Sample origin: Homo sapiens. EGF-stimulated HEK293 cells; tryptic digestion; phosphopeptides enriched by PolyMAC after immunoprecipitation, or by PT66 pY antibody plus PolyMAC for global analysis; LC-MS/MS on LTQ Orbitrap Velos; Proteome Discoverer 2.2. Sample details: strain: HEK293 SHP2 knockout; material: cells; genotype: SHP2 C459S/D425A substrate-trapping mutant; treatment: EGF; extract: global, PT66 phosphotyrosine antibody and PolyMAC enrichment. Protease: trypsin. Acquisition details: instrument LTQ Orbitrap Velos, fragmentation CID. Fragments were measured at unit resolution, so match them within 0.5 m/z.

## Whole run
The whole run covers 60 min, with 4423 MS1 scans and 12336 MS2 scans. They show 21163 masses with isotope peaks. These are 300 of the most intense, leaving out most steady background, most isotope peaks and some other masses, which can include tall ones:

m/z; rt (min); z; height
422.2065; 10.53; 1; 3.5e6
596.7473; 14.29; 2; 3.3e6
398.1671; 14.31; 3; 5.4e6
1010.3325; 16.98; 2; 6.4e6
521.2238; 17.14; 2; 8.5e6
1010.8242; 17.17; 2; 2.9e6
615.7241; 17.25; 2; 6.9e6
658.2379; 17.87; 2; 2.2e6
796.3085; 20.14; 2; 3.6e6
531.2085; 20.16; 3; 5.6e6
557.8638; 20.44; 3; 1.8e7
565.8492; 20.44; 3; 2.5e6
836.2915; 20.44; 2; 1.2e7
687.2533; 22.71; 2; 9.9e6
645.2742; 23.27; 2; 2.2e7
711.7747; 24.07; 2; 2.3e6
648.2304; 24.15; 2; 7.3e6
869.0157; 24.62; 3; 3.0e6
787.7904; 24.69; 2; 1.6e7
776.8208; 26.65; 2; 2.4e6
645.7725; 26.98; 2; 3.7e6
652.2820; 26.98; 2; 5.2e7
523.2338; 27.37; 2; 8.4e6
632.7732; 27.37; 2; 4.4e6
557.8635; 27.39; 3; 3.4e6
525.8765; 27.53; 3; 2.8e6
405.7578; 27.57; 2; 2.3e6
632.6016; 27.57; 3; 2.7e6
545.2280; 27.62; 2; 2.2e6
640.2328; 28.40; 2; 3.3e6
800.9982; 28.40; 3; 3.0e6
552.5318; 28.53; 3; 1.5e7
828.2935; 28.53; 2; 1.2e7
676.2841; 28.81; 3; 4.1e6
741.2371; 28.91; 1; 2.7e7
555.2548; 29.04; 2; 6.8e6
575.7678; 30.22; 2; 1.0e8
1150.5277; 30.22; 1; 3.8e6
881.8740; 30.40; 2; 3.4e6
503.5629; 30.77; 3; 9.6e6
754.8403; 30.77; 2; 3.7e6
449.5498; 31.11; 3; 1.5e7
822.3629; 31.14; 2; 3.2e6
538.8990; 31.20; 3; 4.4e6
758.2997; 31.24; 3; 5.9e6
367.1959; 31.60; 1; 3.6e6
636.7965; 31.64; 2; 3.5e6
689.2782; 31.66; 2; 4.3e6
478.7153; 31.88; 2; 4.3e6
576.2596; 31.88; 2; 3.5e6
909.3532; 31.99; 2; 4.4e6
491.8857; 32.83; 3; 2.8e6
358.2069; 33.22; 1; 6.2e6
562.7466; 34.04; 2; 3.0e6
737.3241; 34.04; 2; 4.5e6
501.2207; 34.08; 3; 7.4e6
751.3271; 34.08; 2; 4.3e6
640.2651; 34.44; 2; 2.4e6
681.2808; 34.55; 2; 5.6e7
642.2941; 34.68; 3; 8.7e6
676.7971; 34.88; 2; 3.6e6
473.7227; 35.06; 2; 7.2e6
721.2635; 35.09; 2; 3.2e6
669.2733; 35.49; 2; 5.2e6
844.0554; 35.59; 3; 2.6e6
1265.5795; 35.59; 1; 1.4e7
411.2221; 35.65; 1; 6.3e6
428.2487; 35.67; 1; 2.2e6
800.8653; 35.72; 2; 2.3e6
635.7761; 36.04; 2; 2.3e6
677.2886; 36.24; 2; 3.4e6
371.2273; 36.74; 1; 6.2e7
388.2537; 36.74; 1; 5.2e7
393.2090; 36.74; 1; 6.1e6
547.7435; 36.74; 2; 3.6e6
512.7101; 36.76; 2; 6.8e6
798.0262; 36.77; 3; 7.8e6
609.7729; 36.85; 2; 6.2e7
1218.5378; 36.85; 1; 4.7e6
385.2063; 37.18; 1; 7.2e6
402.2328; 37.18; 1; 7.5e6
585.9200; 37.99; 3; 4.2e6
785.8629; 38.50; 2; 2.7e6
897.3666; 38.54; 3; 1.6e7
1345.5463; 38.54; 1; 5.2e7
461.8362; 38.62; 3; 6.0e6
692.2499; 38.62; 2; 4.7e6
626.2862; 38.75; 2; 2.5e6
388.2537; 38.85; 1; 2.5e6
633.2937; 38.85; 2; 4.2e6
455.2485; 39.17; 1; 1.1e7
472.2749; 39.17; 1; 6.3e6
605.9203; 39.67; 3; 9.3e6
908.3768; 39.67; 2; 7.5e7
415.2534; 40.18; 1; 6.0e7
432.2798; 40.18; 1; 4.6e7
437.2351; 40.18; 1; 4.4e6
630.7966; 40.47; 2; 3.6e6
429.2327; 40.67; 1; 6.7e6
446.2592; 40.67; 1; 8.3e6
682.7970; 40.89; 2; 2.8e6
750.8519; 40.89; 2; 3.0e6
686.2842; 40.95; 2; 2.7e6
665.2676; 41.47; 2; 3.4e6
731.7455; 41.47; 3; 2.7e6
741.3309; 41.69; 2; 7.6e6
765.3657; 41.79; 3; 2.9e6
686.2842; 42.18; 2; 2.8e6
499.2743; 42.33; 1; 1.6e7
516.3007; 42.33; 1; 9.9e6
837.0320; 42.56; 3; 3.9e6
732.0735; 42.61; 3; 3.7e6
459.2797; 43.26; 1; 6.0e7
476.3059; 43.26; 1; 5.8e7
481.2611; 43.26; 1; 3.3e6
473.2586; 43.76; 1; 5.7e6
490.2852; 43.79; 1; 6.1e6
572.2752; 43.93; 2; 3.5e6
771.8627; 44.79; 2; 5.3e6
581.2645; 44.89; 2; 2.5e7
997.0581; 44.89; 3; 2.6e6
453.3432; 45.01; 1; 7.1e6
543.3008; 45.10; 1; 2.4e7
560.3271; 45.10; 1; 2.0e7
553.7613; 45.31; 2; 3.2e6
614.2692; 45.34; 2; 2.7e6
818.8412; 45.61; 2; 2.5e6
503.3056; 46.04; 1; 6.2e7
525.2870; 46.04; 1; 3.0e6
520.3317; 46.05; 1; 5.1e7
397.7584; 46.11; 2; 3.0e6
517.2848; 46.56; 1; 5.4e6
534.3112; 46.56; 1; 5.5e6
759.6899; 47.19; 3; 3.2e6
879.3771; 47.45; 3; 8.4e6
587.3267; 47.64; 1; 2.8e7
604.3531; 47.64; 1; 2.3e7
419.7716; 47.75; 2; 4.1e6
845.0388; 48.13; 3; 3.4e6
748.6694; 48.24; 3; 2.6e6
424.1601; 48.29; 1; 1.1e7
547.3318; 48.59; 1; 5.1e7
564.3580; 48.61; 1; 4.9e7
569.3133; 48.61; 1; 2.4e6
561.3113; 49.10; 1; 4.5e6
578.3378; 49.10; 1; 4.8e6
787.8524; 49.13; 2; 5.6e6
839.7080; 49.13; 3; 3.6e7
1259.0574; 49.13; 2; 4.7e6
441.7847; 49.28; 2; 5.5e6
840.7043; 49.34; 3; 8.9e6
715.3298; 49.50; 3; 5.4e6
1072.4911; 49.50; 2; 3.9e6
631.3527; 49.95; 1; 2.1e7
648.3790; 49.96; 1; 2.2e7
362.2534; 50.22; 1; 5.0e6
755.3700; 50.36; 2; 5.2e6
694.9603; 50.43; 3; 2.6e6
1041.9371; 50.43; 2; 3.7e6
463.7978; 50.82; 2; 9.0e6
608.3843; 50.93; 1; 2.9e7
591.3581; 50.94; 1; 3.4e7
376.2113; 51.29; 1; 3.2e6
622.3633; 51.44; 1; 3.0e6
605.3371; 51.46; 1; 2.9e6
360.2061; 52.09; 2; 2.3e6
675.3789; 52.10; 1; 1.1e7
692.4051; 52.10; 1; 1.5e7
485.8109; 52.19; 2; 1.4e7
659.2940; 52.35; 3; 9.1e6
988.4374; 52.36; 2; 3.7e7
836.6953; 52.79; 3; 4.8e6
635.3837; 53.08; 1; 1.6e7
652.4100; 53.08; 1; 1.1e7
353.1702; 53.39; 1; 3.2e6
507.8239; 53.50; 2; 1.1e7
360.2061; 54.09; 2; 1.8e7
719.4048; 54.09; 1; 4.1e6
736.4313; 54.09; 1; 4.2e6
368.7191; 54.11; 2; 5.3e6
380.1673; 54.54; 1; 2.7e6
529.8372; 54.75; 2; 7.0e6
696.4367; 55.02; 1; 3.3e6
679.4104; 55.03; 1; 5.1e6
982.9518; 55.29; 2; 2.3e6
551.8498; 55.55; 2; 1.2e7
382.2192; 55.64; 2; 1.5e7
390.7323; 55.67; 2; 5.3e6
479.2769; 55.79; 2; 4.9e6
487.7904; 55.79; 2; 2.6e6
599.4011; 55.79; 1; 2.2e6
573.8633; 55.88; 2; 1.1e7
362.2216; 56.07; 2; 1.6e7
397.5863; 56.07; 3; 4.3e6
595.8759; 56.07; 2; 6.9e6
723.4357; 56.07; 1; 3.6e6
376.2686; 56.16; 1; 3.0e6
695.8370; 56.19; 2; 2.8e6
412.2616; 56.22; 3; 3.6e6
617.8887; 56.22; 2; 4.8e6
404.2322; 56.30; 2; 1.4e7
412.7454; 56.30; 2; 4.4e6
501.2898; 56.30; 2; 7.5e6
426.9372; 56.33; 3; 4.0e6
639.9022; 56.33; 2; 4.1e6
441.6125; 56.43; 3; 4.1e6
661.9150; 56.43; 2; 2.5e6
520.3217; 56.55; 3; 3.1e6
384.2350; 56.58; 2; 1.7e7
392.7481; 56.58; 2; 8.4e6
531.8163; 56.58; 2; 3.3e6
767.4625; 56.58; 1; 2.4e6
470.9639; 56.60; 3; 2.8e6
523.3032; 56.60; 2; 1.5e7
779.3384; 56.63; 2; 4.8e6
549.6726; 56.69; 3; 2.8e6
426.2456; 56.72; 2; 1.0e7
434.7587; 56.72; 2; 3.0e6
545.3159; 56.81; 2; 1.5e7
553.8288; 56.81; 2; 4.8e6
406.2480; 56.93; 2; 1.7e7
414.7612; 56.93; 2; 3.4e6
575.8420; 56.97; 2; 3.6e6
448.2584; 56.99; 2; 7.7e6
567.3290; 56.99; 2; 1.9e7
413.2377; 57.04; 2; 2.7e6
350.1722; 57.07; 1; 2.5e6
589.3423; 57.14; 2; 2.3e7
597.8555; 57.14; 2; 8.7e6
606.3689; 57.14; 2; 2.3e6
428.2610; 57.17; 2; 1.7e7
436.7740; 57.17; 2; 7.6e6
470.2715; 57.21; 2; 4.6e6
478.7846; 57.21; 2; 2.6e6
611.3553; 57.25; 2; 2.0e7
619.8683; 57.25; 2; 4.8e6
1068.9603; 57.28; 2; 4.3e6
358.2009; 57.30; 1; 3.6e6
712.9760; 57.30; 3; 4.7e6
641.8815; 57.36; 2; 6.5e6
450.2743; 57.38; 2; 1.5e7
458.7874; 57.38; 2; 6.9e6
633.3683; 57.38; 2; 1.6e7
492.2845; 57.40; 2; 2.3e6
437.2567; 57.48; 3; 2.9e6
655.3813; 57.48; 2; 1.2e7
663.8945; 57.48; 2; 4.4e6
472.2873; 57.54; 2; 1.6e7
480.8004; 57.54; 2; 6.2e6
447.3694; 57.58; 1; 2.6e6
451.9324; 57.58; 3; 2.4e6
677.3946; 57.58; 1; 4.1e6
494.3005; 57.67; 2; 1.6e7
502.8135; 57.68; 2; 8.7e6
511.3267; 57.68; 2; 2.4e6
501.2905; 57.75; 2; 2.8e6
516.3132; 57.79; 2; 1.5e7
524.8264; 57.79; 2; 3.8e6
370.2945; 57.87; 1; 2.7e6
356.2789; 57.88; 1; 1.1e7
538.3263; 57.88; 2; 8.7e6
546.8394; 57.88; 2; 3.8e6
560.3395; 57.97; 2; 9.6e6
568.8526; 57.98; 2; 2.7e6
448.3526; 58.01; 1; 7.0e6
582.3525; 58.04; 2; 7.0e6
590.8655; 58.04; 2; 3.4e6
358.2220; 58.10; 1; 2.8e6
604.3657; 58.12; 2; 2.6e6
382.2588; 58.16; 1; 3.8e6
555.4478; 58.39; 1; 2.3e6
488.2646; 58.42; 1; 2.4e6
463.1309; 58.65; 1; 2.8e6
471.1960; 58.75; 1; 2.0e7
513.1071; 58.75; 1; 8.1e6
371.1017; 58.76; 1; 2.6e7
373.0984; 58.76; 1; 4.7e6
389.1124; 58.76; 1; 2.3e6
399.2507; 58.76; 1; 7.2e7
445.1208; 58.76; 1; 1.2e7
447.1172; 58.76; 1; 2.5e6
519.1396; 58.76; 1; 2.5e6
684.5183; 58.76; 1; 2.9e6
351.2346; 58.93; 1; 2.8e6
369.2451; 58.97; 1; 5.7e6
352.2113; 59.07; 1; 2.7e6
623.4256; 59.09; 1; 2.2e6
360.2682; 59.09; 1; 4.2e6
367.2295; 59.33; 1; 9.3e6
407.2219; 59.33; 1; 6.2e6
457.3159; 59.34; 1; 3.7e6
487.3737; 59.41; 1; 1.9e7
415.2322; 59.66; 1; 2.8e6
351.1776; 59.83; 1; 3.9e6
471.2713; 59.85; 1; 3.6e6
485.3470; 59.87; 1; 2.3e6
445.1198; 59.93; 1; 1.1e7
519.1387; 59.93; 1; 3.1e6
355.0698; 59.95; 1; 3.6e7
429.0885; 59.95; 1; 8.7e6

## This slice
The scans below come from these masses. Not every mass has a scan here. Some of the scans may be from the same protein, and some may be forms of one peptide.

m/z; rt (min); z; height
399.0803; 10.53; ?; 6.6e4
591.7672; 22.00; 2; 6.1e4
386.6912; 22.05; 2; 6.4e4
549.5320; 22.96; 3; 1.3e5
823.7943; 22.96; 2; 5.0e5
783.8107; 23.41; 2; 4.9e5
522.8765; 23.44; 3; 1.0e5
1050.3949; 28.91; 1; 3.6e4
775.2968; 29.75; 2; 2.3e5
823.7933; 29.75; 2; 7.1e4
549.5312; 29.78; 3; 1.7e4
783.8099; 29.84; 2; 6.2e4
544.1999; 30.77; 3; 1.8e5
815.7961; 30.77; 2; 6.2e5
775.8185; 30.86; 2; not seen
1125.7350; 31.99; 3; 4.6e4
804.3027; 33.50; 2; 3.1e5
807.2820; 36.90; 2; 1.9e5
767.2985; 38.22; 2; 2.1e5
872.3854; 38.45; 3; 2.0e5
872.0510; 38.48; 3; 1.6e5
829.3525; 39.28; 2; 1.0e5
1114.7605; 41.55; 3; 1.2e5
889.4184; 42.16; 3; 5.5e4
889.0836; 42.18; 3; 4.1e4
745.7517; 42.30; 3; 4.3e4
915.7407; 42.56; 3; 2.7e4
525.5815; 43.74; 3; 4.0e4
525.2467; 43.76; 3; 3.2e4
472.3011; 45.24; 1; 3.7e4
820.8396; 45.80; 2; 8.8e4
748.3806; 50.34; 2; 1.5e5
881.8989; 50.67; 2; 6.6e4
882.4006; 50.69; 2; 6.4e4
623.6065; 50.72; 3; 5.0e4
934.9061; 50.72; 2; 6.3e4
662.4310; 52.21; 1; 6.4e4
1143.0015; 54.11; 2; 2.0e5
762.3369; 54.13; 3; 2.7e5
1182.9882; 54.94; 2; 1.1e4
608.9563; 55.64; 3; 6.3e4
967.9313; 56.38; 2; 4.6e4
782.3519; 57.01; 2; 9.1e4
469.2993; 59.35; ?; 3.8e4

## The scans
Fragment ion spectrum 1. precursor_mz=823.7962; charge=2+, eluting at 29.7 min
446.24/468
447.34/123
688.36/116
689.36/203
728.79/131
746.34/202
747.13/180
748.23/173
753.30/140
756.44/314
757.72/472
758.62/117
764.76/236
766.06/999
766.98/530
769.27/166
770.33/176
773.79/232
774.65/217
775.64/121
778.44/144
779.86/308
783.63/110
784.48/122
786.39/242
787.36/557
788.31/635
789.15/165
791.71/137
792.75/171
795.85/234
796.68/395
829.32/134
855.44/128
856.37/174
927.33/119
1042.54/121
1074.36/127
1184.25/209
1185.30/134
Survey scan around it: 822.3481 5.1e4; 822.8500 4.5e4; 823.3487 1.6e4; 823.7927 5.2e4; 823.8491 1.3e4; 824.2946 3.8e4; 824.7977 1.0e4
Match: QADEEM[Oxidation]T[Phospho]GY[Phospho]VATR
Confidence: strong
Source protein: Mitogen-activated protein kinase 11 (MAPK11, Q15759)
Ions assigned: 446.24: y4; 447.34: y4 13C; 689.36: y5; 746.34: y6; 829.32: y7-H3PO4; 927.33: y7; 1074.36: y8; 1184.25: b9-NH3; 1185.30: b9-NH3 13C

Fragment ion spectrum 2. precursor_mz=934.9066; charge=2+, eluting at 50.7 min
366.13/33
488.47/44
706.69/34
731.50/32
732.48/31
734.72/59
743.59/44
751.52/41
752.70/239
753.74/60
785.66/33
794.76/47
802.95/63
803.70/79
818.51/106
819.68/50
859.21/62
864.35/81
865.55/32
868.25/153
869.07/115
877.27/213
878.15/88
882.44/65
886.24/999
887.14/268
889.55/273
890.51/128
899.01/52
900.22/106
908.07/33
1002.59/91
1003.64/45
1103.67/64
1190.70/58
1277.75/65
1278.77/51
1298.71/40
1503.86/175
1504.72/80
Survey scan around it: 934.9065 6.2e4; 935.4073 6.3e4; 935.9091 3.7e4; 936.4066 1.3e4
Match: S[Phospho]PTPESSTIASY[Phospho]VTLR
Confidence: strong
Source protein: Pleckstrin homology domain-containing family A member 5 (PLEKHA5, Q9HAU0)
Ions assigned: 366.13: b3; 488.47: y4; 731.50: y5; 743.59: y13-H2O^2; 752.70: y13^2; 802.95: y14^2; 818.51: y6; 819.68: y6 13C; 882.44: b9-H3PO4; 886.24: precursor-H3PO4^2; 889.55: y7; 890.51: y7 13C; 1002.59: y8; 1003.64: y8 13C; 1103.67: y9; 1190.70: y10; 1277.75: y11; 1278.77: y11 13C; 1503.86: y13; 1504.72: y13 13C

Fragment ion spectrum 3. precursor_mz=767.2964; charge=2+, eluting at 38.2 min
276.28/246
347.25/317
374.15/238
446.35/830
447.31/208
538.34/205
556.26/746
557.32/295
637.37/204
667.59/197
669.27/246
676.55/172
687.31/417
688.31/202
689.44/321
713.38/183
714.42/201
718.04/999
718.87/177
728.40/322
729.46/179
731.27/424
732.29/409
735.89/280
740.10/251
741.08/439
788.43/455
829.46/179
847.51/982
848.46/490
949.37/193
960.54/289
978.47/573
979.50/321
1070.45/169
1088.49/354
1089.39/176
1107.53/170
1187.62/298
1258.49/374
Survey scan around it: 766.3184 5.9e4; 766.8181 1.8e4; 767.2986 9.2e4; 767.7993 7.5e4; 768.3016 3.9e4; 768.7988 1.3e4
Match: [Gln->pyro-Glu]-QADEEMTGY[Phospho]VATR
Confidence: very strong
Source protein: Mitogen-activated protein kinase 11 (MAPK11, Q15759)
Ions assigned: 276.28: y2; 347.25: y3; 446.35: y4; 447.31: y4 13C; 538.34: b5-H2O; 556.26: b5; 557.32: b5 13C; 667.59: y11-H2O^2; 669.27: b6-H2O; 676.55: y11^2; 687.31: b6; 688.31: b6 13C; 689.44: y5; 788.43: b7; 829.46: y7-H2O; 847.51: y7; 848.46: y7 13C; 960.54: y8-H2O; 978.47: y8; 979.50: y8 13C; 1070.45: b9-H2O; 1088.49: b9; 1089.39: b9 13C; 1107.53: y9; 1187.62: b10; 1258.49: b11

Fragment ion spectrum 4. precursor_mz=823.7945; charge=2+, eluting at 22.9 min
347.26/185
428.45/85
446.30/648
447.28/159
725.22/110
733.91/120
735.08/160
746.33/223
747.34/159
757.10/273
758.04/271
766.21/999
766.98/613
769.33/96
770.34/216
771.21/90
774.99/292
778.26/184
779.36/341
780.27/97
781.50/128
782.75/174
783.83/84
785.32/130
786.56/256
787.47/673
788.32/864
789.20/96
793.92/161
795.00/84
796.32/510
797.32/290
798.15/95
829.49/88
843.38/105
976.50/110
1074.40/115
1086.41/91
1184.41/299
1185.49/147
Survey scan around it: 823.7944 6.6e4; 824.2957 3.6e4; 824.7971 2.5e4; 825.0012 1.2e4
Same precursor as scan 1, but 7 min earlier. Shared peaks include scan 1's y4, y6 and y8.
Match: QADEEM[Oxidation]T[Phospho]GY[Phospho]VATR
Confidence: strong
Source protein: Mitogen-activated protein kinase 11 (MAPK11, Q15759)
Ions assigned: 347.26: y3; 446.30: y4; 447.28: y4 13C; 746.33: y6; 774.99: precursor-H3PO4^2; 829.49: y7-H3PO4; 976.50: y8-H3PO4; 1074.40: y8; 1184.41: b9-NH3; 1185.49: b9-NH3 13C

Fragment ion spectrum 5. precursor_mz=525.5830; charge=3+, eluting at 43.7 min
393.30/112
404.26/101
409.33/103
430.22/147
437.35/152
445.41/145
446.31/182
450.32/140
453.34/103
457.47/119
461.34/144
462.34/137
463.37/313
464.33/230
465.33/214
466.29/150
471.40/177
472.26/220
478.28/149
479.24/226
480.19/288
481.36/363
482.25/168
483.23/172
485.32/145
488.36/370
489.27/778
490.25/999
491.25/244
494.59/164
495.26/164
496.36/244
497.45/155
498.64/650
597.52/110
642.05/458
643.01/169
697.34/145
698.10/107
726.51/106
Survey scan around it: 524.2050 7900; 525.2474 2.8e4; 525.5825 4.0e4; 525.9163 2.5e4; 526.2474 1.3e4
Match: YQDVY[Phospho]VELSHIK as its M+1 isotope
Confidence: very weak
Source protein: TRIO and F-actin-binding protein (TRIOBP, Q9H2D6), if the peptide is right
Ions assigned: 489.27: b7^2; 597.52: y5; 642.05: y10^2; 726.51: y6

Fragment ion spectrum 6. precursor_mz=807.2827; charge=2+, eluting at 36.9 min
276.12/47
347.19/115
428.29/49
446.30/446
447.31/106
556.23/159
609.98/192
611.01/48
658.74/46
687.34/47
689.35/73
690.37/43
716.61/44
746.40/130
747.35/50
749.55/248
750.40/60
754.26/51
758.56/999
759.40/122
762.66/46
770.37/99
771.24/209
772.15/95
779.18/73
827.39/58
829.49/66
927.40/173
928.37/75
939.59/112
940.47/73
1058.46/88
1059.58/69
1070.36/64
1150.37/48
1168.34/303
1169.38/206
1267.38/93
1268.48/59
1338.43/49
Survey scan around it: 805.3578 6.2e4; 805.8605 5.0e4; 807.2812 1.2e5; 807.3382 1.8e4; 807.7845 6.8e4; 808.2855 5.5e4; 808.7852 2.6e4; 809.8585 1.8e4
Relative to scan 3, this peptide measures about 79.97 Da heavier. Recurring here: scan 3's b5, b6, y2, y3, y4 and y5. Moved by the same mass: scan 3's b9 to 1168.34, b10 to 1267.38, b11 to 1338.43, y7 to 927.40, y8 to 1058.46.
Match: [Gln->pyro-Glu]-QADEEMT[Phospho]GY[Phospho]VATR
Confidence: very strong
Source protein: Mitogen-activated protein kinase 11 (MAPK11, Q15759)
Ions assigned: 276.12: y2; 347.19: y3; 428.29: y4-H2O; 446.30: y4; 447.31: y4 13C; 556.23: b5; 609.98: y10-H3PO4^2; 658.74: y10^2; 687.34: b6; 689.35: y5; 746.40: y6; 747.35: y6 13C; 758.56: precursor-H3PO4^2; 770.37: b7-H3PO4; 827.39: b8-H3PO4; 829.49: y7-H3PO4; 927.40: y7; 928.37: y7 13C; 1058.46: y8; 1059.58: y8 13C; 1070.36: b9-H3PO4; 1150.37: b9-H2O; 1168.34: b9; 1267.38: b10; 1268.48: b10 13C; 1338.43: b11

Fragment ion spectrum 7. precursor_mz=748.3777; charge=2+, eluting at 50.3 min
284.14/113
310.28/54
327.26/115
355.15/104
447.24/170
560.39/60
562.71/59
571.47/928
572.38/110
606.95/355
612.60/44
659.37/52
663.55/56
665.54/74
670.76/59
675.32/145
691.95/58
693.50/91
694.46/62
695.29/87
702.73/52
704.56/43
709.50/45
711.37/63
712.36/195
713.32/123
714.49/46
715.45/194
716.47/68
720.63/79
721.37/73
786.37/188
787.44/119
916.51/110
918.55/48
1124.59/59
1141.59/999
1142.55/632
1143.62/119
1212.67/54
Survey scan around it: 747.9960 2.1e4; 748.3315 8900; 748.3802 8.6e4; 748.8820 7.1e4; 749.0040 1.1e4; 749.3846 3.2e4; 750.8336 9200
Match: LGLAPQIQDLY[Phospho]GK
Confidence: very strong
Source protein: Ras GTPase-activating-like protein IQGAP1 (IQGAP1, P46940)
Ions assigned: 284.14: b3; 327.26: a4; 355.15: b4; 447.24: y3; 560.39: y4; 571.47: y9^2; 606.95: y10^2; 663.55: y11^2; 665.54: a7; 675.32: y5; 691.95: y12^2; 693.50: b7; 786.37: y6-NH3; 787.44: y6-NH3 13C; 916.51: y7; 918.55: b9-H2O; 1124.59: y9-NH3; 1141.59: y9; 1142.55: y9 13C; 1212.67: y10

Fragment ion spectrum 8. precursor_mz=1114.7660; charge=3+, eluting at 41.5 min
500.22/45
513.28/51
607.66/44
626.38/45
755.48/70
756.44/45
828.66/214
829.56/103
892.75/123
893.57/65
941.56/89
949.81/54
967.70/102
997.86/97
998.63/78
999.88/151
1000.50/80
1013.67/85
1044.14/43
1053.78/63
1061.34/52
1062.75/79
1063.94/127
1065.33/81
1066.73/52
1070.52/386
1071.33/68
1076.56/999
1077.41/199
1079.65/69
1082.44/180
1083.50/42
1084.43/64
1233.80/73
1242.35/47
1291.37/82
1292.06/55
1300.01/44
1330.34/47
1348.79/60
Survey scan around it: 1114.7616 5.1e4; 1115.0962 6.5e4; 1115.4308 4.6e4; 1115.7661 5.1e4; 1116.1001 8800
Match: ETDGDEDDY[Phospho]VEIKS[Phospho]EEDESELELSHNR
Confidence: moderate
Other possibilities: ETDGDEDDY[Phospho]VEIKSEEDES[Phospho]ELELSHNR - very weak
Source protein: Pleckstrin homology domain-containing family G member 1 (PLEKHG1, Q9ULL1)
Ions assigned (first sequence): 500.22: b5-H2O; 513.28: y4; 626.38: y5; 755.48: y6; 756.44: y6 13C; 828.66: y14-H3PO4^2 or y20-H3PO4^3; 892.75: y15-H3PO4^2; 941.56: y15^2; 997.86: y16^2 or y8; 1013.67: y17-H3PO4^2; 1062.75: y17^2; 1065.33: b17^2; 1066.73: y9-H2O; 1082.44: precursor-H3PO4^3; 1084.43: y9; 1233.80: y19^2; 1242.35: y20-H3PO4^2; 1291.37: y20^2; 1348.79: y21^2

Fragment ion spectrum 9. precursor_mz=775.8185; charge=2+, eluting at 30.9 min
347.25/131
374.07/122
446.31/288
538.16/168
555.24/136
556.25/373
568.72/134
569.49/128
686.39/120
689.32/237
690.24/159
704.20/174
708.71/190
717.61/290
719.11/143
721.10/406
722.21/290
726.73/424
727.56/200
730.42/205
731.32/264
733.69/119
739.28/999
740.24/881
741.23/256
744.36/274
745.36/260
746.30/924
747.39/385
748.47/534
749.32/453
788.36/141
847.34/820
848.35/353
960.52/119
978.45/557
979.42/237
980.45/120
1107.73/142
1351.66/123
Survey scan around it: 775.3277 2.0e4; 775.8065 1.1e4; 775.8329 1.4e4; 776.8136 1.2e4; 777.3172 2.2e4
Against scan 3, the neutral mass is about 17.04 Da heavier. The peaks in common include that scan's y3, y4, y5, y7 and y8. Moved by the same mass: that scan's b6 to 704.20.
Match: QADEEMTGY[Phospho]VATR
Confidence: strong
Source protein: Mitogen-activated protein kinase 11 (MAPK11, Q15759)
Ions assigned: 347.25: y3; 446.31: y4; 555.24: b5-H2O; 556.25: b5-NH3; 689.32: y5; 704.20: b6; 746.30: y6; 747.39: y6 13C; 788.36: b7-NH3; 847.34: y7; 848.35: y7 13C; 978.45: y8; 979.42: y8 13C; 1351.66: y11

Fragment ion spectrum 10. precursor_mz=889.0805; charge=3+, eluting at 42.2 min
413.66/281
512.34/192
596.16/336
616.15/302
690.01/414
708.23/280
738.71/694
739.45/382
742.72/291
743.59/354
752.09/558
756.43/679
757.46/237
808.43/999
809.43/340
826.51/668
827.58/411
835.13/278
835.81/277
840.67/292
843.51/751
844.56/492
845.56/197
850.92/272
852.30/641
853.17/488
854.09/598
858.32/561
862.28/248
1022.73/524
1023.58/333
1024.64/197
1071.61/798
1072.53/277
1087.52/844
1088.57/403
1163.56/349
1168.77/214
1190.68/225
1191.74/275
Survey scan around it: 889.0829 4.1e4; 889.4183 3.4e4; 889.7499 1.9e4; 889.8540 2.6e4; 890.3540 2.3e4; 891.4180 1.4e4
Match: T[Phospho]PTPSTPGDTQPNTPAPVPPAEDGIK
Confidence: very weak
Other possibilities: TPTPST[Phospho]PGDTQPNTPAPVPPAEDGIK - very weak; TPT[Phospho]PSTPGDTQPNTPAPVPPAEDGIK - very weak; TPTPS[Phospho]TPGDTQPNTPAPVPPAEDGIK - very weak
Source protein: Chromodomain-helicase-DNA-binding protein 4 (CHD4, Q14839), if the peptide is right
Ions assigned (first sequence): 413.66: y8^2; 738.71: b14^2; 752.09: y15^2; 826.51: y8; 827.58: y8 13C; 862.28: b17-H2O^2; 1022.73: y10; 1023.58: y10 13C; 1163.56: b11; 1190.68: y12

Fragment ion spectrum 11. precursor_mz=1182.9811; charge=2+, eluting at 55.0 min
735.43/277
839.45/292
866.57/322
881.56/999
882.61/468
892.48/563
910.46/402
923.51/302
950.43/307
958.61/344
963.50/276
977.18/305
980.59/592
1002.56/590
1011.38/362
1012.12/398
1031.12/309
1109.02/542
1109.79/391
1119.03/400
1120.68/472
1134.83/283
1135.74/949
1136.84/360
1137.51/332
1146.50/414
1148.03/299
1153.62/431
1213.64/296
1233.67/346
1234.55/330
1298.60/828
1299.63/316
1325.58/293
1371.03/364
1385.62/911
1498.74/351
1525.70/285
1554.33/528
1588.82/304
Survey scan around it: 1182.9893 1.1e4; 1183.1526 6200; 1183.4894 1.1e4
Match: INPIY[Phospho]DALSYSS[Phospho]PSDSYQGK
Confidence: moderate
Other possibilities: INPIY[Phospho]DALSYS[Phospho]SPSDSYQGK - very weak
Source protein: Nectin-2 (NECTIN2, Q92692), if the peptide is right
Ions assigned (first sequence): 839.45: a7; 881.56: y8; 882.61: y8 13C; 963.50: b8-NH3; 980.59: b8; 1135.74: y10; 1136.84: y10 13C; 1213.64: b10-NH3; 1298.60: y11; 1299.63: y11 13C; 1385.62: y12; 1498.74: y13

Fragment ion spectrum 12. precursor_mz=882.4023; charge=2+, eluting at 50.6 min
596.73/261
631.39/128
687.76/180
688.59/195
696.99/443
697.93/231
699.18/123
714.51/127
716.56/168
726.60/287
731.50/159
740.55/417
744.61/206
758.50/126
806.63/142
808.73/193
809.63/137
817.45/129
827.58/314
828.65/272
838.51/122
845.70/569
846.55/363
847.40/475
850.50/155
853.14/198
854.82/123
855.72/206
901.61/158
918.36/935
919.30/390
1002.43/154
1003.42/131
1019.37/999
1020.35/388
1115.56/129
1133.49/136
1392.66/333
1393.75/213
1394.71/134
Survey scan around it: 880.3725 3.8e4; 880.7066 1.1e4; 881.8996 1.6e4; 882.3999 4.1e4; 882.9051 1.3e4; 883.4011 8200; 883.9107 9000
Match: LGLSPYLTPY[Phospho]NDSDK as its M+1 isotope
Confidence: moderate
Other possibilities: LGLSPYLTPY[Phospho]N[Deamidated]DSDK - very weak
Source protein: Pleckstrin homology domain-containing family G member 1 (PLEKHG1, Q9ULL1)
Ions assigned (first sequence): 631.39: b6; 696.99: y11^2; 726.60: b7-H2O; 740.55: y12^2; 744.61: b7; 827.58: b8-H2O; 845.70: b8; 846.55: b8 13C; 918.36: y7; 919.30: y7 13C; 1002.43: y8-NH3; 1019.37: y8; 1020.35: y8 13C; 1115.56: y9-NH3; 1392.66: y11; 1393.75: y11 13C

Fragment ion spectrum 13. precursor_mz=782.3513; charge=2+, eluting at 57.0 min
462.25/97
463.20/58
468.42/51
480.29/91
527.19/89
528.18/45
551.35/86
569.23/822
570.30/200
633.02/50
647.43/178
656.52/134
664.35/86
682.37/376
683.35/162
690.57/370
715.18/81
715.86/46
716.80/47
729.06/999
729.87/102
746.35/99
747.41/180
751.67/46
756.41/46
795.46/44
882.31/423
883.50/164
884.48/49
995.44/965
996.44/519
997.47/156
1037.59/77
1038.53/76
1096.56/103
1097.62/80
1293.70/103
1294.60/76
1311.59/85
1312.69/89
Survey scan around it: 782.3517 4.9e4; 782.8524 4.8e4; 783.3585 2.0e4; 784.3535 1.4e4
Match: DPAY[Phospho]ELLITGGTYA
Confidence: very strong
Source protein: Tetraspanin-3 (TSPAN3, O60637)
Ions assigned: 468.42: y5; 527.19: b4; 551.35: y6-H2O; 569.23: y6; 570.30: y6 13C; 664.35: y7-H2O; 682.37: y7; 683.35: y7 13C; 795.46: y8; 882.31: b7; 883.50: b7 13C; 995.44: b8; 996.44: b8 13C; 1037.59: y10; 1096.56: b9; 1097.62: b9 13C; 1311.59: b12

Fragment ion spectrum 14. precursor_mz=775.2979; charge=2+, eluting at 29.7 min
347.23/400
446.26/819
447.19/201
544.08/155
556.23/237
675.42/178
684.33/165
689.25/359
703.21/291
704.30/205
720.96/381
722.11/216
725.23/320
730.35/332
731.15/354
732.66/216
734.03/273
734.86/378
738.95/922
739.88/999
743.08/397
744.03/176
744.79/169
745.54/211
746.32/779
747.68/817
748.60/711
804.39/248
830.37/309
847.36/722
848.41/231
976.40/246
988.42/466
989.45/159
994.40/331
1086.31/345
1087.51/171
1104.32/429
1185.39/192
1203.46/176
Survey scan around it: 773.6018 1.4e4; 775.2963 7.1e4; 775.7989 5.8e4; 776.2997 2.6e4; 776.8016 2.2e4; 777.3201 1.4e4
Compared with scan 3, this peptide measures about 16.00 Da heavier. The peaks in common include scan 3's b5, y3, y4, y5 and y7. Moved by the same mass: that scan's b6 to 703.21, b7 to 804.39, b9 to 1104.32, b10 to 1203.46, y8 to 994.40.
Match: [Gln->pyro-Glu]-QADEEM[Oxidation]TGY[Phospho]VATR
Confidence: very strong
Source protein: Mitogen-activated protein kinase 11 (MAPK11, Q15759)
Ions assigned: 347.23: y3; 446.26: y4; 447.19: y4 13C; 556.23: b5; 675.42: y11-H2O^2; 684.33: y11^2; 689.25: y5; 703.21: b6; 746.32: y6; 804.39: b7; 847.36: y7; 848.41: y7 13C; 976.40: y8-H2O; 994.40: y8; 1086.31: b9-H2O; 1104.32: b9; 1185.39: b10-H2O; 1203.46: b10

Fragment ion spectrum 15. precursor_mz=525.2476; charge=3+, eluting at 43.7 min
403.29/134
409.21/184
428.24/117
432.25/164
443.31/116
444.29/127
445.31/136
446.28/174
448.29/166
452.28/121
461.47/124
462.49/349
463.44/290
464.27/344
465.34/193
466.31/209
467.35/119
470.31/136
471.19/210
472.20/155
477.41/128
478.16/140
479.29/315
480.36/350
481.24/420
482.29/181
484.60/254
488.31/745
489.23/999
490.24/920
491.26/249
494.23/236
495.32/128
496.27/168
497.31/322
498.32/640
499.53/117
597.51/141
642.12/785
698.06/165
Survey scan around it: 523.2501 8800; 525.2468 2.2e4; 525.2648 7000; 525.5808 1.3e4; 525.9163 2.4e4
Match: YQDVY[Phospho]VELSHIK
Confidence: strong
Source protein: TRIO and F-actin-binding protein (TRIOBP, Q9H2D6)
Ions assigned: 480.36: b7-H2O^2; 489.23: b7^2; 597.51: y5; 642.12: y10^2

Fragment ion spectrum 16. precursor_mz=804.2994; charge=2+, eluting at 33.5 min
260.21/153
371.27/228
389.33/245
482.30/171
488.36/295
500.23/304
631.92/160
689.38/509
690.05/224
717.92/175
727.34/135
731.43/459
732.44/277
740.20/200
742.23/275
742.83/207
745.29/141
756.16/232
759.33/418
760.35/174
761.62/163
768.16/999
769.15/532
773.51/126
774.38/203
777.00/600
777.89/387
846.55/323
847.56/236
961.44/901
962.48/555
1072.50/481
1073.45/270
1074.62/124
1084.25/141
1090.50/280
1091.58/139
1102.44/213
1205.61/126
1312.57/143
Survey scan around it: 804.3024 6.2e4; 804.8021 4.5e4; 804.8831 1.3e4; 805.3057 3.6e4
Match: ETDGDEDDY[Phospho]VEIK
Confidence: very strong
Source protein: Pleckstrin homology domain-containing family G member 1 (PLEKHG1, Q9ULL1)
Ions assigned: 260.21: y2; 371.27: y3-H2O; 389.33: y3; 488.36: y4; 500.23: b5-H2O; 631.92: y10^2; 689.38: y11^2; 731.43: y5; 732.44: y5 13C; 740.20: y12^2; 846.55: y6; 961.44: y7; 962.48: y7 13C; 1090.50: y8; 1091.58: y8 13C; 1102.44: b9-H2O; 1205.61: y9

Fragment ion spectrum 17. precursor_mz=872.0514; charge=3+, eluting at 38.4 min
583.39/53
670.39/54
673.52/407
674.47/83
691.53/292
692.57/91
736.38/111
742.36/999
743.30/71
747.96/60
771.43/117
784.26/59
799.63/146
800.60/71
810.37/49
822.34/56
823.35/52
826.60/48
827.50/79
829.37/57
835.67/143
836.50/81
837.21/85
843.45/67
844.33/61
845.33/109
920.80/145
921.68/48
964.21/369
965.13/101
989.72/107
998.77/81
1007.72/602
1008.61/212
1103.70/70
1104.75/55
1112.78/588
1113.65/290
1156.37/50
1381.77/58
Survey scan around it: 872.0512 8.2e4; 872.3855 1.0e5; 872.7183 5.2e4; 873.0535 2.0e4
Match: ESSSPLSSNQSEPGSIALNSY[Phospho]HSR
Confidence: moderate
Source protein: Interferon gamma receptor 1 (IFNGR1, P15260), if the peptide is right
Ions assigned: 583.39: b6-H2O; 670.39: b7-H2O; 691.53: y12^2; 742.36: y20^3; 771.43: y21^3; 799.63: y14^2; 843.45: y6; 920.80: y16^2; 964.21: y17^2; 1007.72: y18^2; 1103.70: y20-H2O^2; 1112.78: y20^2; 1156.37: y21^2; 1381.77: y12

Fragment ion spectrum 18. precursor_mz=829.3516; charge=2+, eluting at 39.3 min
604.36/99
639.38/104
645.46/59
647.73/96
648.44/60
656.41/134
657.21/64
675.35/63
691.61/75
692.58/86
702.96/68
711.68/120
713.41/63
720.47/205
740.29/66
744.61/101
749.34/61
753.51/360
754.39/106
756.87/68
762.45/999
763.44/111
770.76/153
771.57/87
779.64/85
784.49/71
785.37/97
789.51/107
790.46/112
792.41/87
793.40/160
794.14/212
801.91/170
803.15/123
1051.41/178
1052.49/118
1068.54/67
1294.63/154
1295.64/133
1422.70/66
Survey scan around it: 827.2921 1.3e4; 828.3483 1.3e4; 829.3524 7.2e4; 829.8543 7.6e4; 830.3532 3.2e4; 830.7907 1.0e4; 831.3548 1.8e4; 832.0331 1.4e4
Match: QNHLQADNFY[Phospho]QTV
Confidence: strong
Source protein: Cysteine-rich motor neuron 1 protein (CRIM1, Q9NZV1)
Ions assigned: 604.36: b5-NH3; 656.41: b10^2; 675.35: b6-NH3; 692.58: b6; 789.51: b7-H2O; 790.46: b7-NH3; 1051.41: b9-NH3; 1052.49: b9-NH3 13C; 1068.54: b9; 1294.63: b10-NH3; 1295.64: b10-NH3 13C; 1422.70: b11-NH3

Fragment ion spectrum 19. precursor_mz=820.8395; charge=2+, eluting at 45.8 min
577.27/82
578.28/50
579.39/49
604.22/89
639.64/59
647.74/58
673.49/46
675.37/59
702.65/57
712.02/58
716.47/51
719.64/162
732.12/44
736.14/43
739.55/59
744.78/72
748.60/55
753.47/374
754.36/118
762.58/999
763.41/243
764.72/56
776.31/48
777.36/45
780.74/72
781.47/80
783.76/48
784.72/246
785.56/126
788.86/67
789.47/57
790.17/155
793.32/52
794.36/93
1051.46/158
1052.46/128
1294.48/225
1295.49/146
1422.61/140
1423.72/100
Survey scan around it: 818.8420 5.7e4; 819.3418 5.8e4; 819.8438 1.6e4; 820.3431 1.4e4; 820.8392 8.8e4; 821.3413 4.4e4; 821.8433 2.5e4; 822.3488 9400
Match: [Gln->pyro-Glu]-QNHLQADNFY[Phospho]QTV
Confidence: very strong
Source protein: Cysteine-rich motor neuron 1 protein (CRIM1, Q9NZV1)
Ions assigned: 604.22: b5; 675.37: b6; 753.47: b12-H2O^2; 762.58: b12^2; 790.17: b7; 1051.46: b9; 1052.46: b9 13C; 1294.48: b10; 1295.49: b10 13C; 1422.61: b11; 1423.72: b11 13C

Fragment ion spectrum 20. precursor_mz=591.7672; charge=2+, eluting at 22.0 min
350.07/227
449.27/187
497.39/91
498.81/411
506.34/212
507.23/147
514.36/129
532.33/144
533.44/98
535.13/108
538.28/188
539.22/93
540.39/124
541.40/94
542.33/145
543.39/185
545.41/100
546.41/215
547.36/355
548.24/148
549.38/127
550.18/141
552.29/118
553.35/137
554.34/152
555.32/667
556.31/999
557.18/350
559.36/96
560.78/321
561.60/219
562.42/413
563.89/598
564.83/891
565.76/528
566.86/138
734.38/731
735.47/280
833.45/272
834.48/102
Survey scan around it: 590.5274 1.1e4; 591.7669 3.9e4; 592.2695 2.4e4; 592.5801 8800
Match: no peptide assigned

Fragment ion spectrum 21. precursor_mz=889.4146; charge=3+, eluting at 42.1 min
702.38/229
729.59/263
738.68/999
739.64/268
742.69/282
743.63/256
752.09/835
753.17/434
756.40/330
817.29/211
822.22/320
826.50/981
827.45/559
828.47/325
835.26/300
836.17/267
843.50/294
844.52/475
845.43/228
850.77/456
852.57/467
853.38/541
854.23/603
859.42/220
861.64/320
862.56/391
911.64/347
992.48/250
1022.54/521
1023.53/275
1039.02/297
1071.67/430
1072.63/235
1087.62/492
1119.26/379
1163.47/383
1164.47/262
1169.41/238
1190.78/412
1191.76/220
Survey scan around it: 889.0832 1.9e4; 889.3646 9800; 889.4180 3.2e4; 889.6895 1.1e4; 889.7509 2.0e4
Match: TPTPST[Phospho]PGDTQPNTPAPVPPAEDGIK as its M+1 isotope
Confidence: very weak
Other possibilities: T[Phospho]PTPSTPGDTQPNTPAPVPPAEDGIK as its M+1 isotope - very weak; TPT[Phospho]PSTPGDTQPNTPAPVPPAEDGIK as its M+1 isotope - very weak; TPTPSTPGDT[Phospho]QPNTPAPVPPAEDGIK as its M+1 isotope - very weak
Source protein: Chromodomain-helicase-DNA-binding protein 4 (CHD4, Q14839), if the peptide is right
Ions assigned (first sequence): 729.59: y7 or b14-H2O^2; 738.68: b14^2; 752.09: y15^2; 822.22: b17-H3PO4^2 or b16^2; 826.50: y8; 827.45: y8 13C; 1022.54: y10; 1023.53: y10 13C; 1163.47: b11; 1164.47: b11 13C; 1190.78: y12; 1191.76: y12 13C

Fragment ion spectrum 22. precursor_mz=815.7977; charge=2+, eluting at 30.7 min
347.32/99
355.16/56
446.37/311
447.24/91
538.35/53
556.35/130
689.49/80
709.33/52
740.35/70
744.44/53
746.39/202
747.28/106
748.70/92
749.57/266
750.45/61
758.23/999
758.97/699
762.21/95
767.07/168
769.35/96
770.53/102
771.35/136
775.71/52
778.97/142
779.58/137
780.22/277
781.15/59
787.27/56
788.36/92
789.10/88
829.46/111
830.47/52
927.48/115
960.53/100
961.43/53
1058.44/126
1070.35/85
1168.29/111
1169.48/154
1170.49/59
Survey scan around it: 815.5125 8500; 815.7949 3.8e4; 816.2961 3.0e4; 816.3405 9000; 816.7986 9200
Relative to scan 9, this peptide measures about 79.96 Da heavier. The peaks in common include scan 9's y3, y4, y5 and y6. Moved by the same mass: that scan's y7 to 927.48, y8 to 1058.44.
Match: QADEEMT[Phospho]GY[Phospho]VATR
Confidence: very strong
Source protein: Mitogen-activated protein kinase 11 (MAPK11, Q15759)
Ions assigned: 347.32: y3; 446.37: y4; 447.24: y4 13C; 556.35: b5-NH3; 689.49: y5; 746.39: y6; 747.28: y6 13C; 767.07: precursor-H3PO4^2; 787.27: b7-H3PO4; 829.46: y7-H3PO4; 830.47: y7-H3PO4 13C; 927.48: y7; 960.53: y8-H3PO4; 961.43: y8-H3PO4 13C; 1058.44: y8; 1168.29: b9-NH3; 1169.48: y9-H2O

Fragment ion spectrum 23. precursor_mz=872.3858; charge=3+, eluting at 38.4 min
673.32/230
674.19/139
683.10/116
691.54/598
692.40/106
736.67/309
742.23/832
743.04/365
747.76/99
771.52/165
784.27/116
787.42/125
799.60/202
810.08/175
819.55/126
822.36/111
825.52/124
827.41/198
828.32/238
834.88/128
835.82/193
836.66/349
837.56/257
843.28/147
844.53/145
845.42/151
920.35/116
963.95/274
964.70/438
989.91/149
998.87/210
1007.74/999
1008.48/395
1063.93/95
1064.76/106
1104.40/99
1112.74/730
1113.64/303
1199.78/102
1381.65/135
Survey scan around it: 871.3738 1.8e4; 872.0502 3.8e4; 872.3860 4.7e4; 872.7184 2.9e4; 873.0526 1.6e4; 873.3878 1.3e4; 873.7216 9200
Match: ESSSPLSSNQSEPGSIALNSY[Phospho]HSR as its M+1 isotope
Confidence: strong
Source protein: Interferon gamma receptor 1 (IFNGR1, P15260)
Ions assigned: 691.54: y12^2; 742.23: y20^3; 799.60: y14^2; 843.28: y6; 920.35: y16^2; 963.95: y17^2; 1007.74: y18^2; 1063.93: y19^2; 1104.40: b11; 1112.74: y20^2; 1199.78: y22^2; 1381.65: y12

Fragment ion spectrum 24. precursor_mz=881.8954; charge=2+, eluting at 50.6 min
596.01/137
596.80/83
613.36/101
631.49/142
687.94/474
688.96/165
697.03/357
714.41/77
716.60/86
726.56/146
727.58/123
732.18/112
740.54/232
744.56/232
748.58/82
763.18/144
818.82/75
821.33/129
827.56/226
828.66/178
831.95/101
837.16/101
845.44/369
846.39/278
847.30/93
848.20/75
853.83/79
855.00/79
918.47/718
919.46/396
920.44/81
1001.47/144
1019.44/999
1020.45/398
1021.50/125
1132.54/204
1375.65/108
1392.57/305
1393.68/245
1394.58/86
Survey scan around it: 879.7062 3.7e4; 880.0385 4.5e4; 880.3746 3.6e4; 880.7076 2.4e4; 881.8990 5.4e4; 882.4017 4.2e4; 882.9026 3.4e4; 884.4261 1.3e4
Match: LGLSPYLTPY[Phospho]NDSDK
Confidence: strong
Source protein: Pleckstrin homology domain-containing family G member 1 (PLEKHG1, Q9ULL1)
Ions assigned: 613.36: b6-H2O; 631.49: b6; 697.03: y11^2; 726.56: b7-H2O; 740.54: y12^2; 744.56: b7; 821.33: y6; 827.56: b8-H2O; 845.44: b8; 918.47: y7; 919.46: y7 13C; 1001.47: y8-H2O; 1019.44: y8; 1020.45: y8 13C; 1132.54: y9; 1375.65: y11-NH3; 1392.57: y11; 1393.68: y11 13C

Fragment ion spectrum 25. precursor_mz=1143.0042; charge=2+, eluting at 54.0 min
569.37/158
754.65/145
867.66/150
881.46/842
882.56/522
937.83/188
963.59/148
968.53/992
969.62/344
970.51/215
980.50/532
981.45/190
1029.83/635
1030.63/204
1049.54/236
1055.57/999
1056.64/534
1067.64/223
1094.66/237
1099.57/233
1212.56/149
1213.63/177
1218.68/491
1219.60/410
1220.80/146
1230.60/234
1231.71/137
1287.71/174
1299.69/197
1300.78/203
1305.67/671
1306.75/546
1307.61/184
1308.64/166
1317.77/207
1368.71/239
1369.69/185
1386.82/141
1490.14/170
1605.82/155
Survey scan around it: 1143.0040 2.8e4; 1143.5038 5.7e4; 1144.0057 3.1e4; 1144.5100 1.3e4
Match: INPIY[Phospho]DALSYSSPSDSYQGK
Confidence: strong
Source protein: Nectin-2 (NECTIN2, Q92692)
Ions assigned: 867.66: b7; 881.46: y8; 882.56: y8 13C; 963.59: b8-NH3; 968.53: y9; 969.62: y9 13C; 980.50: b8; 981.45: b8 13C; 1029.83: y18^2; 1049.54: b9-H2O; 1055.57: y10; 1056.64: y10 13C; 1067.64: b9; 1212.56: b10-H2O; 1213.63: b10-NH3; 1218.68: y11; 1219.60: y11 13C; 1230.60: b10; 1231.71: b10 13C; 1287.71: y12-H2O; 1299.69: b11-H2O; 1305.67: y12; 1306.75: y12 13C; 1317.77: b11

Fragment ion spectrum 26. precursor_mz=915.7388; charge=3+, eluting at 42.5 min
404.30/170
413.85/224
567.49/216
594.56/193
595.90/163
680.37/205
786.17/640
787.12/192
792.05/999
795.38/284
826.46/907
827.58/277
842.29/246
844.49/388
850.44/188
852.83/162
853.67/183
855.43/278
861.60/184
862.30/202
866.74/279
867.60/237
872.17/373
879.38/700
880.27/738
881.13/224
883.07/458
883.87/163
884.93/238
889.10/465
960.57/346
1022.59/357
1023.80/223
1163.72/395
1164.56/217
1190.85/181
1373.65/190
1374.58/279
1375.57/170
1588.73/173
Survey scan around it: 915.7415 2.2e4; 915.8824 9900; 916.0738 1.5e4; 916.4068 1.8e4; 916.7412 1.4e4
Match: TPT[Phospho]PSTPGDTQPNT[Phospho]PAPVPPAEDGIK
Confidence: very weak
Other possibilities: TPTPST[Phospho]PGDTQPNT[Phospho]PAPVPPAEDGIK - very weak; T[Phospho]PTPSTPGDTQPNT[Phospho]PAPVPPAEDGIK - very weak; TPTPS[Phospho]TPGDTQPNT[Phospho]PAPVPPAEDGIK - very weak
Source protein: Chromodomain-helicase-DNA-binding protein 4 (CHD4, Q14839)
Ions assigned (first sequence): 413.85: y8^2; 567.49: b6-H3PO4; 595.90: y12^2; 792.05: y15^2; 826.46: y8; 827.58: y8 13C; 853.67: b16-H2O^2; 862.30: b16^2 or b17-H3PO4^2; 883.07: precursor-H3PO4^3; 960.57: b18^2; 1022.59: y10; 1163.72: b11; 1164.56: b11 13C; 1190.85: y12; 1374.58: b13; 1375.57: b13 13C

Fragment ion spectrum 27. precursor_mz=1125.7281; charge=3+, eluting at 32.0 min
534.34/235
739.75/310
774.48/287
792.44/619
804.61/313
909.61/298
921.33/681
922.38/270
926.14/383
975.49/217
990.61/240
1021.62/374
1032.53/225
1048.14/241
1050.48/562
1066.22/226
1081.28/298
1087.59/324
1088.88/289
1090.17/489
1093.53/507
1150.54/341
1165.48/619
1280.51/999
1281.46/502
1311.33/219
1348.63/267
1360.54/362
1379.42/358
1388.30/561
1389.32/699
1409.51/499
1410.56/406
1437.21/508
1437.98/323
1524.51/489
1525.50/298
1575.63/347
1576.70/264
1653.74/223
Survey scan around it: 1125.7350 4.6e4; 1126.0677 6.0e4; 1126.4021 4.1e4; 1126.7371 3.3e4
Match: EPEM[Oxidation]PGPREES[Phospho]EEEEDEDDEEEEEEEK
Confidence: strong
Source protein: Protein DEK (DEK, P35659)
Ions assigned: 534.34: y4; 792.44: y6; 921.33: y7; 922.38: y7 13C; 926.14: y22^3 or b15^2; 1032.53: y8-H2O; 1048.14: b17^2; 1050.48: y8; 1093.53: precursor-H3PO4^3; 1150.54: b10-H2O; 1165.48: y9; 1280.51: y10; 1281.46: y10 13C; 1311.33: y20^2 or y21-H3PO4^2; 1388.30: y23-H3PO4^2 or y22^2; 1409.51: y11; 1410.56: y11 13C; 1437.21: y23^2 or b24-H3PO4^2; 1524.51: y12; 1525.50: y12 13C; 1653.74: y13

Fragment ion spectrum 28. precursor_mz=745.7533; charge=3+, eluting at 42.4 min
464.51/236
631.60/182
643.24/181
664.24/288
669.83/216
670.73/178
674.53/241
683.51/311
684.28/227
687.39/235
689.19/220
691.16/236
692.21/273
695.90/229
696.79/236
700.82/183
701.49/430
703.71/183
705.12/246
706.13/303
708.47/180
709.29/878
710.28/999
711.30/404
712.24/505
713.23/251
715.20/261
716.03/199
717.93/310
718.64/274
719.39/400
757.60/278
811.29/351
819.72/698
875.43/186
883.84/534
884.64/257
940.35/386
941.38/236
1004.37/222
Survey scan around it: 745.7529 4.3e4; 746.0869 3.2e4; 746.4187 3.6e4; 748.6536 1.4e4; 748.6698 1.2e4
Match: no confident match

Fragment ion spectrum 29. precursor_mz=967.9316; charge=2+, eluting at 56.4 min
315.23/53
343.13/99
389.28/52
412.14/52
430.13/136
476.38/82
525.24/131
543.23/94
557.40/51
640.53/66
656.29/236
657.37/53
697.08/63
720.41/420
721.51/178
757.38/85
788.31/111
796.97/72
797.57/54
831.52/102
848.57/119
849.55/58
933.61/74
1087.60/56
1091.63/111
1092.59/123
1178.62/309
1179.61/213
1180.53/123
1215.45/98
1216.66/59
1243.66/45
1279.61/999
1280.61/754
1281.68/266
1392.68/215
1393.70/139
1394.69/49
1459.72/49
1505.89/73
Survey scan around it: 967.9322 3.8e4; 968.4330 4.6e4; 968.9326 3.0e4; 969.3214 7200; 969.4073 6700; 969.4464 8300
Match: Y[Phospho]VSLITSY[Phospho]QPFSLEK
Confidence: very strong
Source protein: Interferon gamma receptor 1 (IFNGR1, P15260)
Ions assigned: 315.23: a2; 343.13: b2; 389.28: y3; 412.14: b3-H2O; 430.13: b3; 476.38: y4; 525.24: b4-H2O; 543.23: b4; 640.53: y10^2; 656.29: b5; 657.37: b5 13C; 697.08: y11^2; 720.41: y6; 721.51: y6 13C; 757.38: b6; 796.97: y13^2; 831.52: y7-NH3; 848.57: y7; 849.55: y7 13C; 1087.60: b8; 1091.63: y8; 1178.62: y9; 1179.61: y9 13C; 1215.45: b9; 1279.61: y10; 1280.61: y10 13C; 1392.68: y11; 1393.70: y11 13C; 1459.72: b11; 1505.89: y12

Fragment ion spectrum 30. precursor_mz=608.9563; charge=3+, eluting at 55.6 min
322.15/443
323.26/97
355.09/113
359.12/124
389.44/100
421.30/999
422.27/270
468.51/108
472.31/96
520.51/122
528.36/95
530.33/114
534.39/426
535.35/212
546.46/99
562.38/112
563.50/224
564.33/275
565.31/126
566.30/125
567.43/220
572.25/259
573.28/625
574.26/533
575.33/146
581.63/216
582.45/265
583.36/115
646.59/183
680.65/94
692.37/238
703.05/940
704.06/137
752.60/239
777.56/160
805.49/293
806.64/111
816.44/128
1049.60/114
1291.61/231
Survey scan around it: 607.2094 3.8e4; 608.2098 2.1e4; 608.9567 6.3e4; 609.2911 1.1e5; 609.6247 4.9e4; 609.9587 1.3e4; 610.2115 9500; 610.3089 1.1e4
Match: IAEYSQLY[Phospho]DQIVFR
Confidence: very strong
Source protein: Pleckstrin homology domain-containing family G member 1 (PLEKHG1, Q9ULL1)
Ions assigned: 322.15: y2; 389.44: y6^2; 421.30: y3; 422.27: y3 13C; 534.39: y4; 564.33: b5; 565.31: b5 13C; 567.43: y8^2; 573.28: b9-H2O^2; 582.45: b9^2; 646.59: b10^2; 692.37: b6; 703.05: b11^2; 752.60: b12^2; 777.56: y6; 805.49: b7; 806.64: b7 13C; 1291.61: b10

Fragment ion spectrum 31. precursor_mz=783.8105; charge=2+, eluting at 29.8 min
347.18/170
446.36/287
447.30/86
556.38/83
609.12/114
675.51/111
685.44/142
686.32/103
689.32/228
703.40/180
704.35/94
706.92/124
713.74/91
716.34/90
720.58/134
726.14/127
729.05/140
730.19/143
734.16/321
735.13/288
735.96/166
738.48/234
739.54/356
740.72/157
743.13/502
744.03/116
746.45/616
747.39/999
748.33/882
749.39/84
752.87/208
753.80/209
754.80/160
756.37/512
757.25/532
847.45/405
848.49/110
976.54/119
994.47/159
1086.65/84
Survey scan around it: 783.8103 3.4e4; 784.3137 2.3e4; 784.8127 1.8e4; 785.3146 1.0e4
Against scan 4, the neutral mass is about 79.97 Da lighter. Recurring here: scan 4's y3, y4 and y6. Moved by the same mass: scan 4's y8 to 994.47.
Match: QADEEM[Oxidation]TGY[Phospho]VATR
Confidence: very strong
Source protein: Mitogen-activated protein kinase 11 (MAPK11, Q15759)
Ions assigned: 347.18: y3; 446.36: y4; 447.30: y4 13C; 689.32: y5; 746.45: y6; 847.45: y7; 848.49: y7 13C; 994.47: y8

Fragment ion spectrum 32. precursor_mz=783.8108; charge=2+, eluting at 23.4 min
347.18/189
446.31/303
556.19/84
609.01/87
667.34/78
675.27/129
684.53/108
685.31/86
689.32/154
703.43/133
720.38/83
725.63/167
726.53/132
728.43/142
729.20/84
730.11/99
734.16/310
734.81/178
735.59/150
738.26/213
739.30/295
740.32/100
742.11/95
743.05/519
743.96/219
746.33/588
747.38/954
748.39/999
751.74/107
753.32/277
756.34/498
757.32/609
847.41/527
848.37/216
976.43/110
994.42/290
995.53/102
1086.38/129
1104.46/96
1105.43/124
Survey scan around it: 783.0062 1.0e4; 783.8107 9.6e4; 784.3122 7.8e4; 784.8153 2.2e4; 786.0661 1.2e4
The same precursor as scan 31, but 6 min earlier. Shared peaks include that scan's y3, y4, y5, y6, y7 and y8.
Match: QADEEM[Oxidation]TGY[Phospho]VATR
Confidence: very strong
Source protein: Mitogen-activated protein kinase 11 (MAPK11, Q15759)
Ions assigned: 347.18: y3; 446.31: y4; 556.19: b5-NH3; 684.53: y11^2; 689.32: y5; 746.33: y6; 847.41: y7; 848.37: y7 13C; 976.43: y8-H2O; 994.42: y8; 995.53: y8 13C; 1105.43: y9-H2O

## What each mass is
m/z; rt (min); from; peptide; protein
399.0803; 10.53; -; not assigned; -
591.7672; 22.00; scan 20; not assigned; -
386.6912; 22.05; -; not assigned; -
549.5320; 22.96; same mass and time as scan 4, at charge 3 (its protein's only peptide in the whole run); QADEEM[Oxidation]T[Phospho]GY[Phospho]VATR; MAPK11 (rests on one peptide)
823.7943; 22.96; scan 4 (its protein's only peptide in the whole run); QADEEM[Oxidation]T[Phospho]GY[Phospho]VATR; MAPK11 (rests on one peptide)
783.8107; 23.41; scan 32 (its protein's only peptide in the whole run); QADEEM[Oxidation]TGY[Phospho]VATR; MAPK11 (rests on one peptide)
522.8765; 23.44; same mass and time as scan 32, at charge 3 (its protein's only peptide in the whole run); QADEEM[Oxidation]TGY[Phospho]VATR; MAPK11 (rests on one peptide)
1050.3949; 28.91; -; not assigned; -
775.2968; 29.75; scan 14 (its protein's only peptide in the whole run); [Gln->pyro-Glu]-QADEEM[Oxidation]TGY[Phospho]VATR; MAPK11 (rests on one peptide)
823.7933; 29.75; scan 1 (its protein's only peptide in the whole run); QADEEM[Oxidation]T[Phospho]GY[Phospho]VATR; MAPK11 (rests on one peptide)
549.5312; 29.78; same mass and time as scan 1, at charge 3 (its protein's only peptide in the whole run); QADEEM[Oxidation]T[Phospho]GY[Phospho]VATR; MAPK11 (rests on one peptide)
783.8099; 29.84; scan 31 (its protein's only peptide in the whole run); QADEEM[Oxidation]TGY[Phospho]VATR; MAPK11 (rests on one peptide)
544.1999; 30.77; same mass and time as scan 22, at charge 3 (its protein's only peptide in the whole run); QADEEMT[Phospho]GY[Phospho]VATR; MAPK11 (rests on one peptide)
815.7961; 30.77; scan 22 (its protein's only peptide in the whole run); QADEEMT[Phospho]GY[Phospho]VATR; MAPK11 (rests on one peptide)
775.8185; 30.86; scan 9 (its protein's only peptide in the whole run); QADEEMTGY[Phospho]VATR; MAPK11 (rests on one peptide)
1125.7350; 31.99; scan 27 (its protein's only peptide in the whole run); EPEM[Oxidation]PGPREES[Phospho]EEEEDEDDEEEEEEEK; DEK (rests on one peptide)
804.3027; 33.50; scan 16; ETDGDEDDY[Phospho]VEIK; PLEKHG1
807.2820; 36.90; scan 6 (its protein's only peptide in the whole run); [Gln->pyro-Glu]-QADEEMT[Phospho]GY[Phospho]VATR; MAPK11 (rests on one peptide)
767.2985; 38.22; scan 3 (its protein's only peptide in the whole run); [Gln->pyro-Glu]-QADEEMTGY[Phospho]VATR; MAPK11 (rests on one peptide)
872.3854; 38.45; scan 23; ESSSPLSSNQSEPGSIALNSY[Phospho]HSR as its M+1 isotope; IFNGR1
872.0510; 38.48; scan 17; ESSSPLSSNQSEPGSIALNSY[Phospho]HSR (uncertain); IFNGR1, if the peptide is right
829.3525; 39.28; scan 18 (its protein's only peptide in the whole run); QNHLQADNFY[Phospho]QTV; CRIM1 (rests on one peptide)
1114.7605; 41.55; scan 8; ETDGDEDDY[Phospho]VEIKS[Phospho]EEDESELELSHNR (site uncertain); PLEKHG1
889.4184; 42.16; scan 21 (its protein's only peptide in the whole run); TPTPST[Phospho]PGDTQPNTPAPVPPAEDGIK as its M+1 isotope (only a guess); CHD4, if the peptide is right (rests on one peptide)
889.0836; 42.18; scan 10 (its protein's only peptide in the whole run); T[Phospho]PTPSTPGDTQPNTPAPVPPAEDGIK (only a guess); CHD4, if the peptide is right (rests on one peptide)
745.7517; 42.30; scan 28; not assigned; -
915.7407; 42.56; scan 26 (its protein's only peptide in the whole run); TPT[Phospho]PSTPGDTQPNT[Phospho]PAPVPPAEDGIK (site uncertain); CHD4 (rests on one peptide)
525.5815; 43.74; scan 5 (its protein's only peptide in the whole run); YQDVY[Phospho]VELSHIK as its M+1 isotope (only a guess); TRIOBP, if the peptide is right (rests on one peptide)
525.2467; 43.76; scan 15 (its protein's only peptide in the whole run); YQDVY[Phospho]VELSHIK; TRIOBP (rests on one peptide)
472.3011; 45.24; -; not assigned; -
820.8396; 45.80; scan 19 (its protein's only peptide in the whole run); [Gln->pyro-Glu]-QNHLQADNFY[Phospho]QTV; CRIM1 (rests on one peptide)
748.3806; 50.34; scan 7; LGLAPQIQDLY[Phospho]GK; IQGAP1
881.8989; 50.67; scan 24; LGLSPYLTPY[Phospho]NDSDK; PLEKHG1
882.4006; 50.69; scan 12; LGLSPYLTPY[Phospho]NDSDK as its M+1 isotope (uncertain); PLEKHG1
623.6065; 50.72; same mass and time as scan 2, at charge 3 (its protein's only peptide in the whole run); S[Phospho]PTPESSTIASY[Phospho]VTLR; PLEKHA5 (rests on one peptide)
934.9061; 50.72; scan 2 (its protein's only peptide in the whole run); S[Phospho]PTPESSTIASY[Phospho]VTLR; PLEKHA5 (rests on one peptide)
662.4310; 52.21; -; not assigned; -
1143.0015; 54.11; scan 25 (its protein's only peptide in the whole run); INPIY[Phospho]DALSYSSPSDSYQGK; NECTIN2 (rests on one peptide)
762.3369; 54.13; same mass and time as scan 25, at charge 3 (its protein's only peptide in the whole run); INPIY[Phospho]DALSYSSPSDSYQGK; NECTIN2 (rests on one peptide)
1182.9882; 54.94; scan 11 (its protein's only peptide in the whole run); INPIY[Phospho]DALSYSS[Phospho]PSDSYQGK (uncertain); NECTIN2, if the peptide is right (rests on one peptide)
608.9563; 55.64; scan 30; IAEYSQLY[Phospho]DQIVFR; PLEKHG1
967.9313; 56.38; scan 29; Y[Phospho]VSLITSY[Phospho]QPFSLEK; IFNGR1
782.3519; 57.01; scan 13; DPAY[Phospho]ELLITGGTYA; TSPAN3
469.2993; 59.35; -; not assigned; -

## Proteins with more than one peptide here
- Scans 8, 12, 16, 24 and 30: 4 peptides of Pleckstrin homology domain-containing family G member 1 (PLEKHG1, Q9ULL1). These scans cover residues 1035-1048, 1272-1298 and 1338-1352 of its 1385 residues.
- Scans 23 and 29: 2 peptides of Interferon gamma receptor 1 (IFNGR1, P15260). These scans cover residues 304-318 and 377-400 of its 489 residues. Scan 17 may belong here too.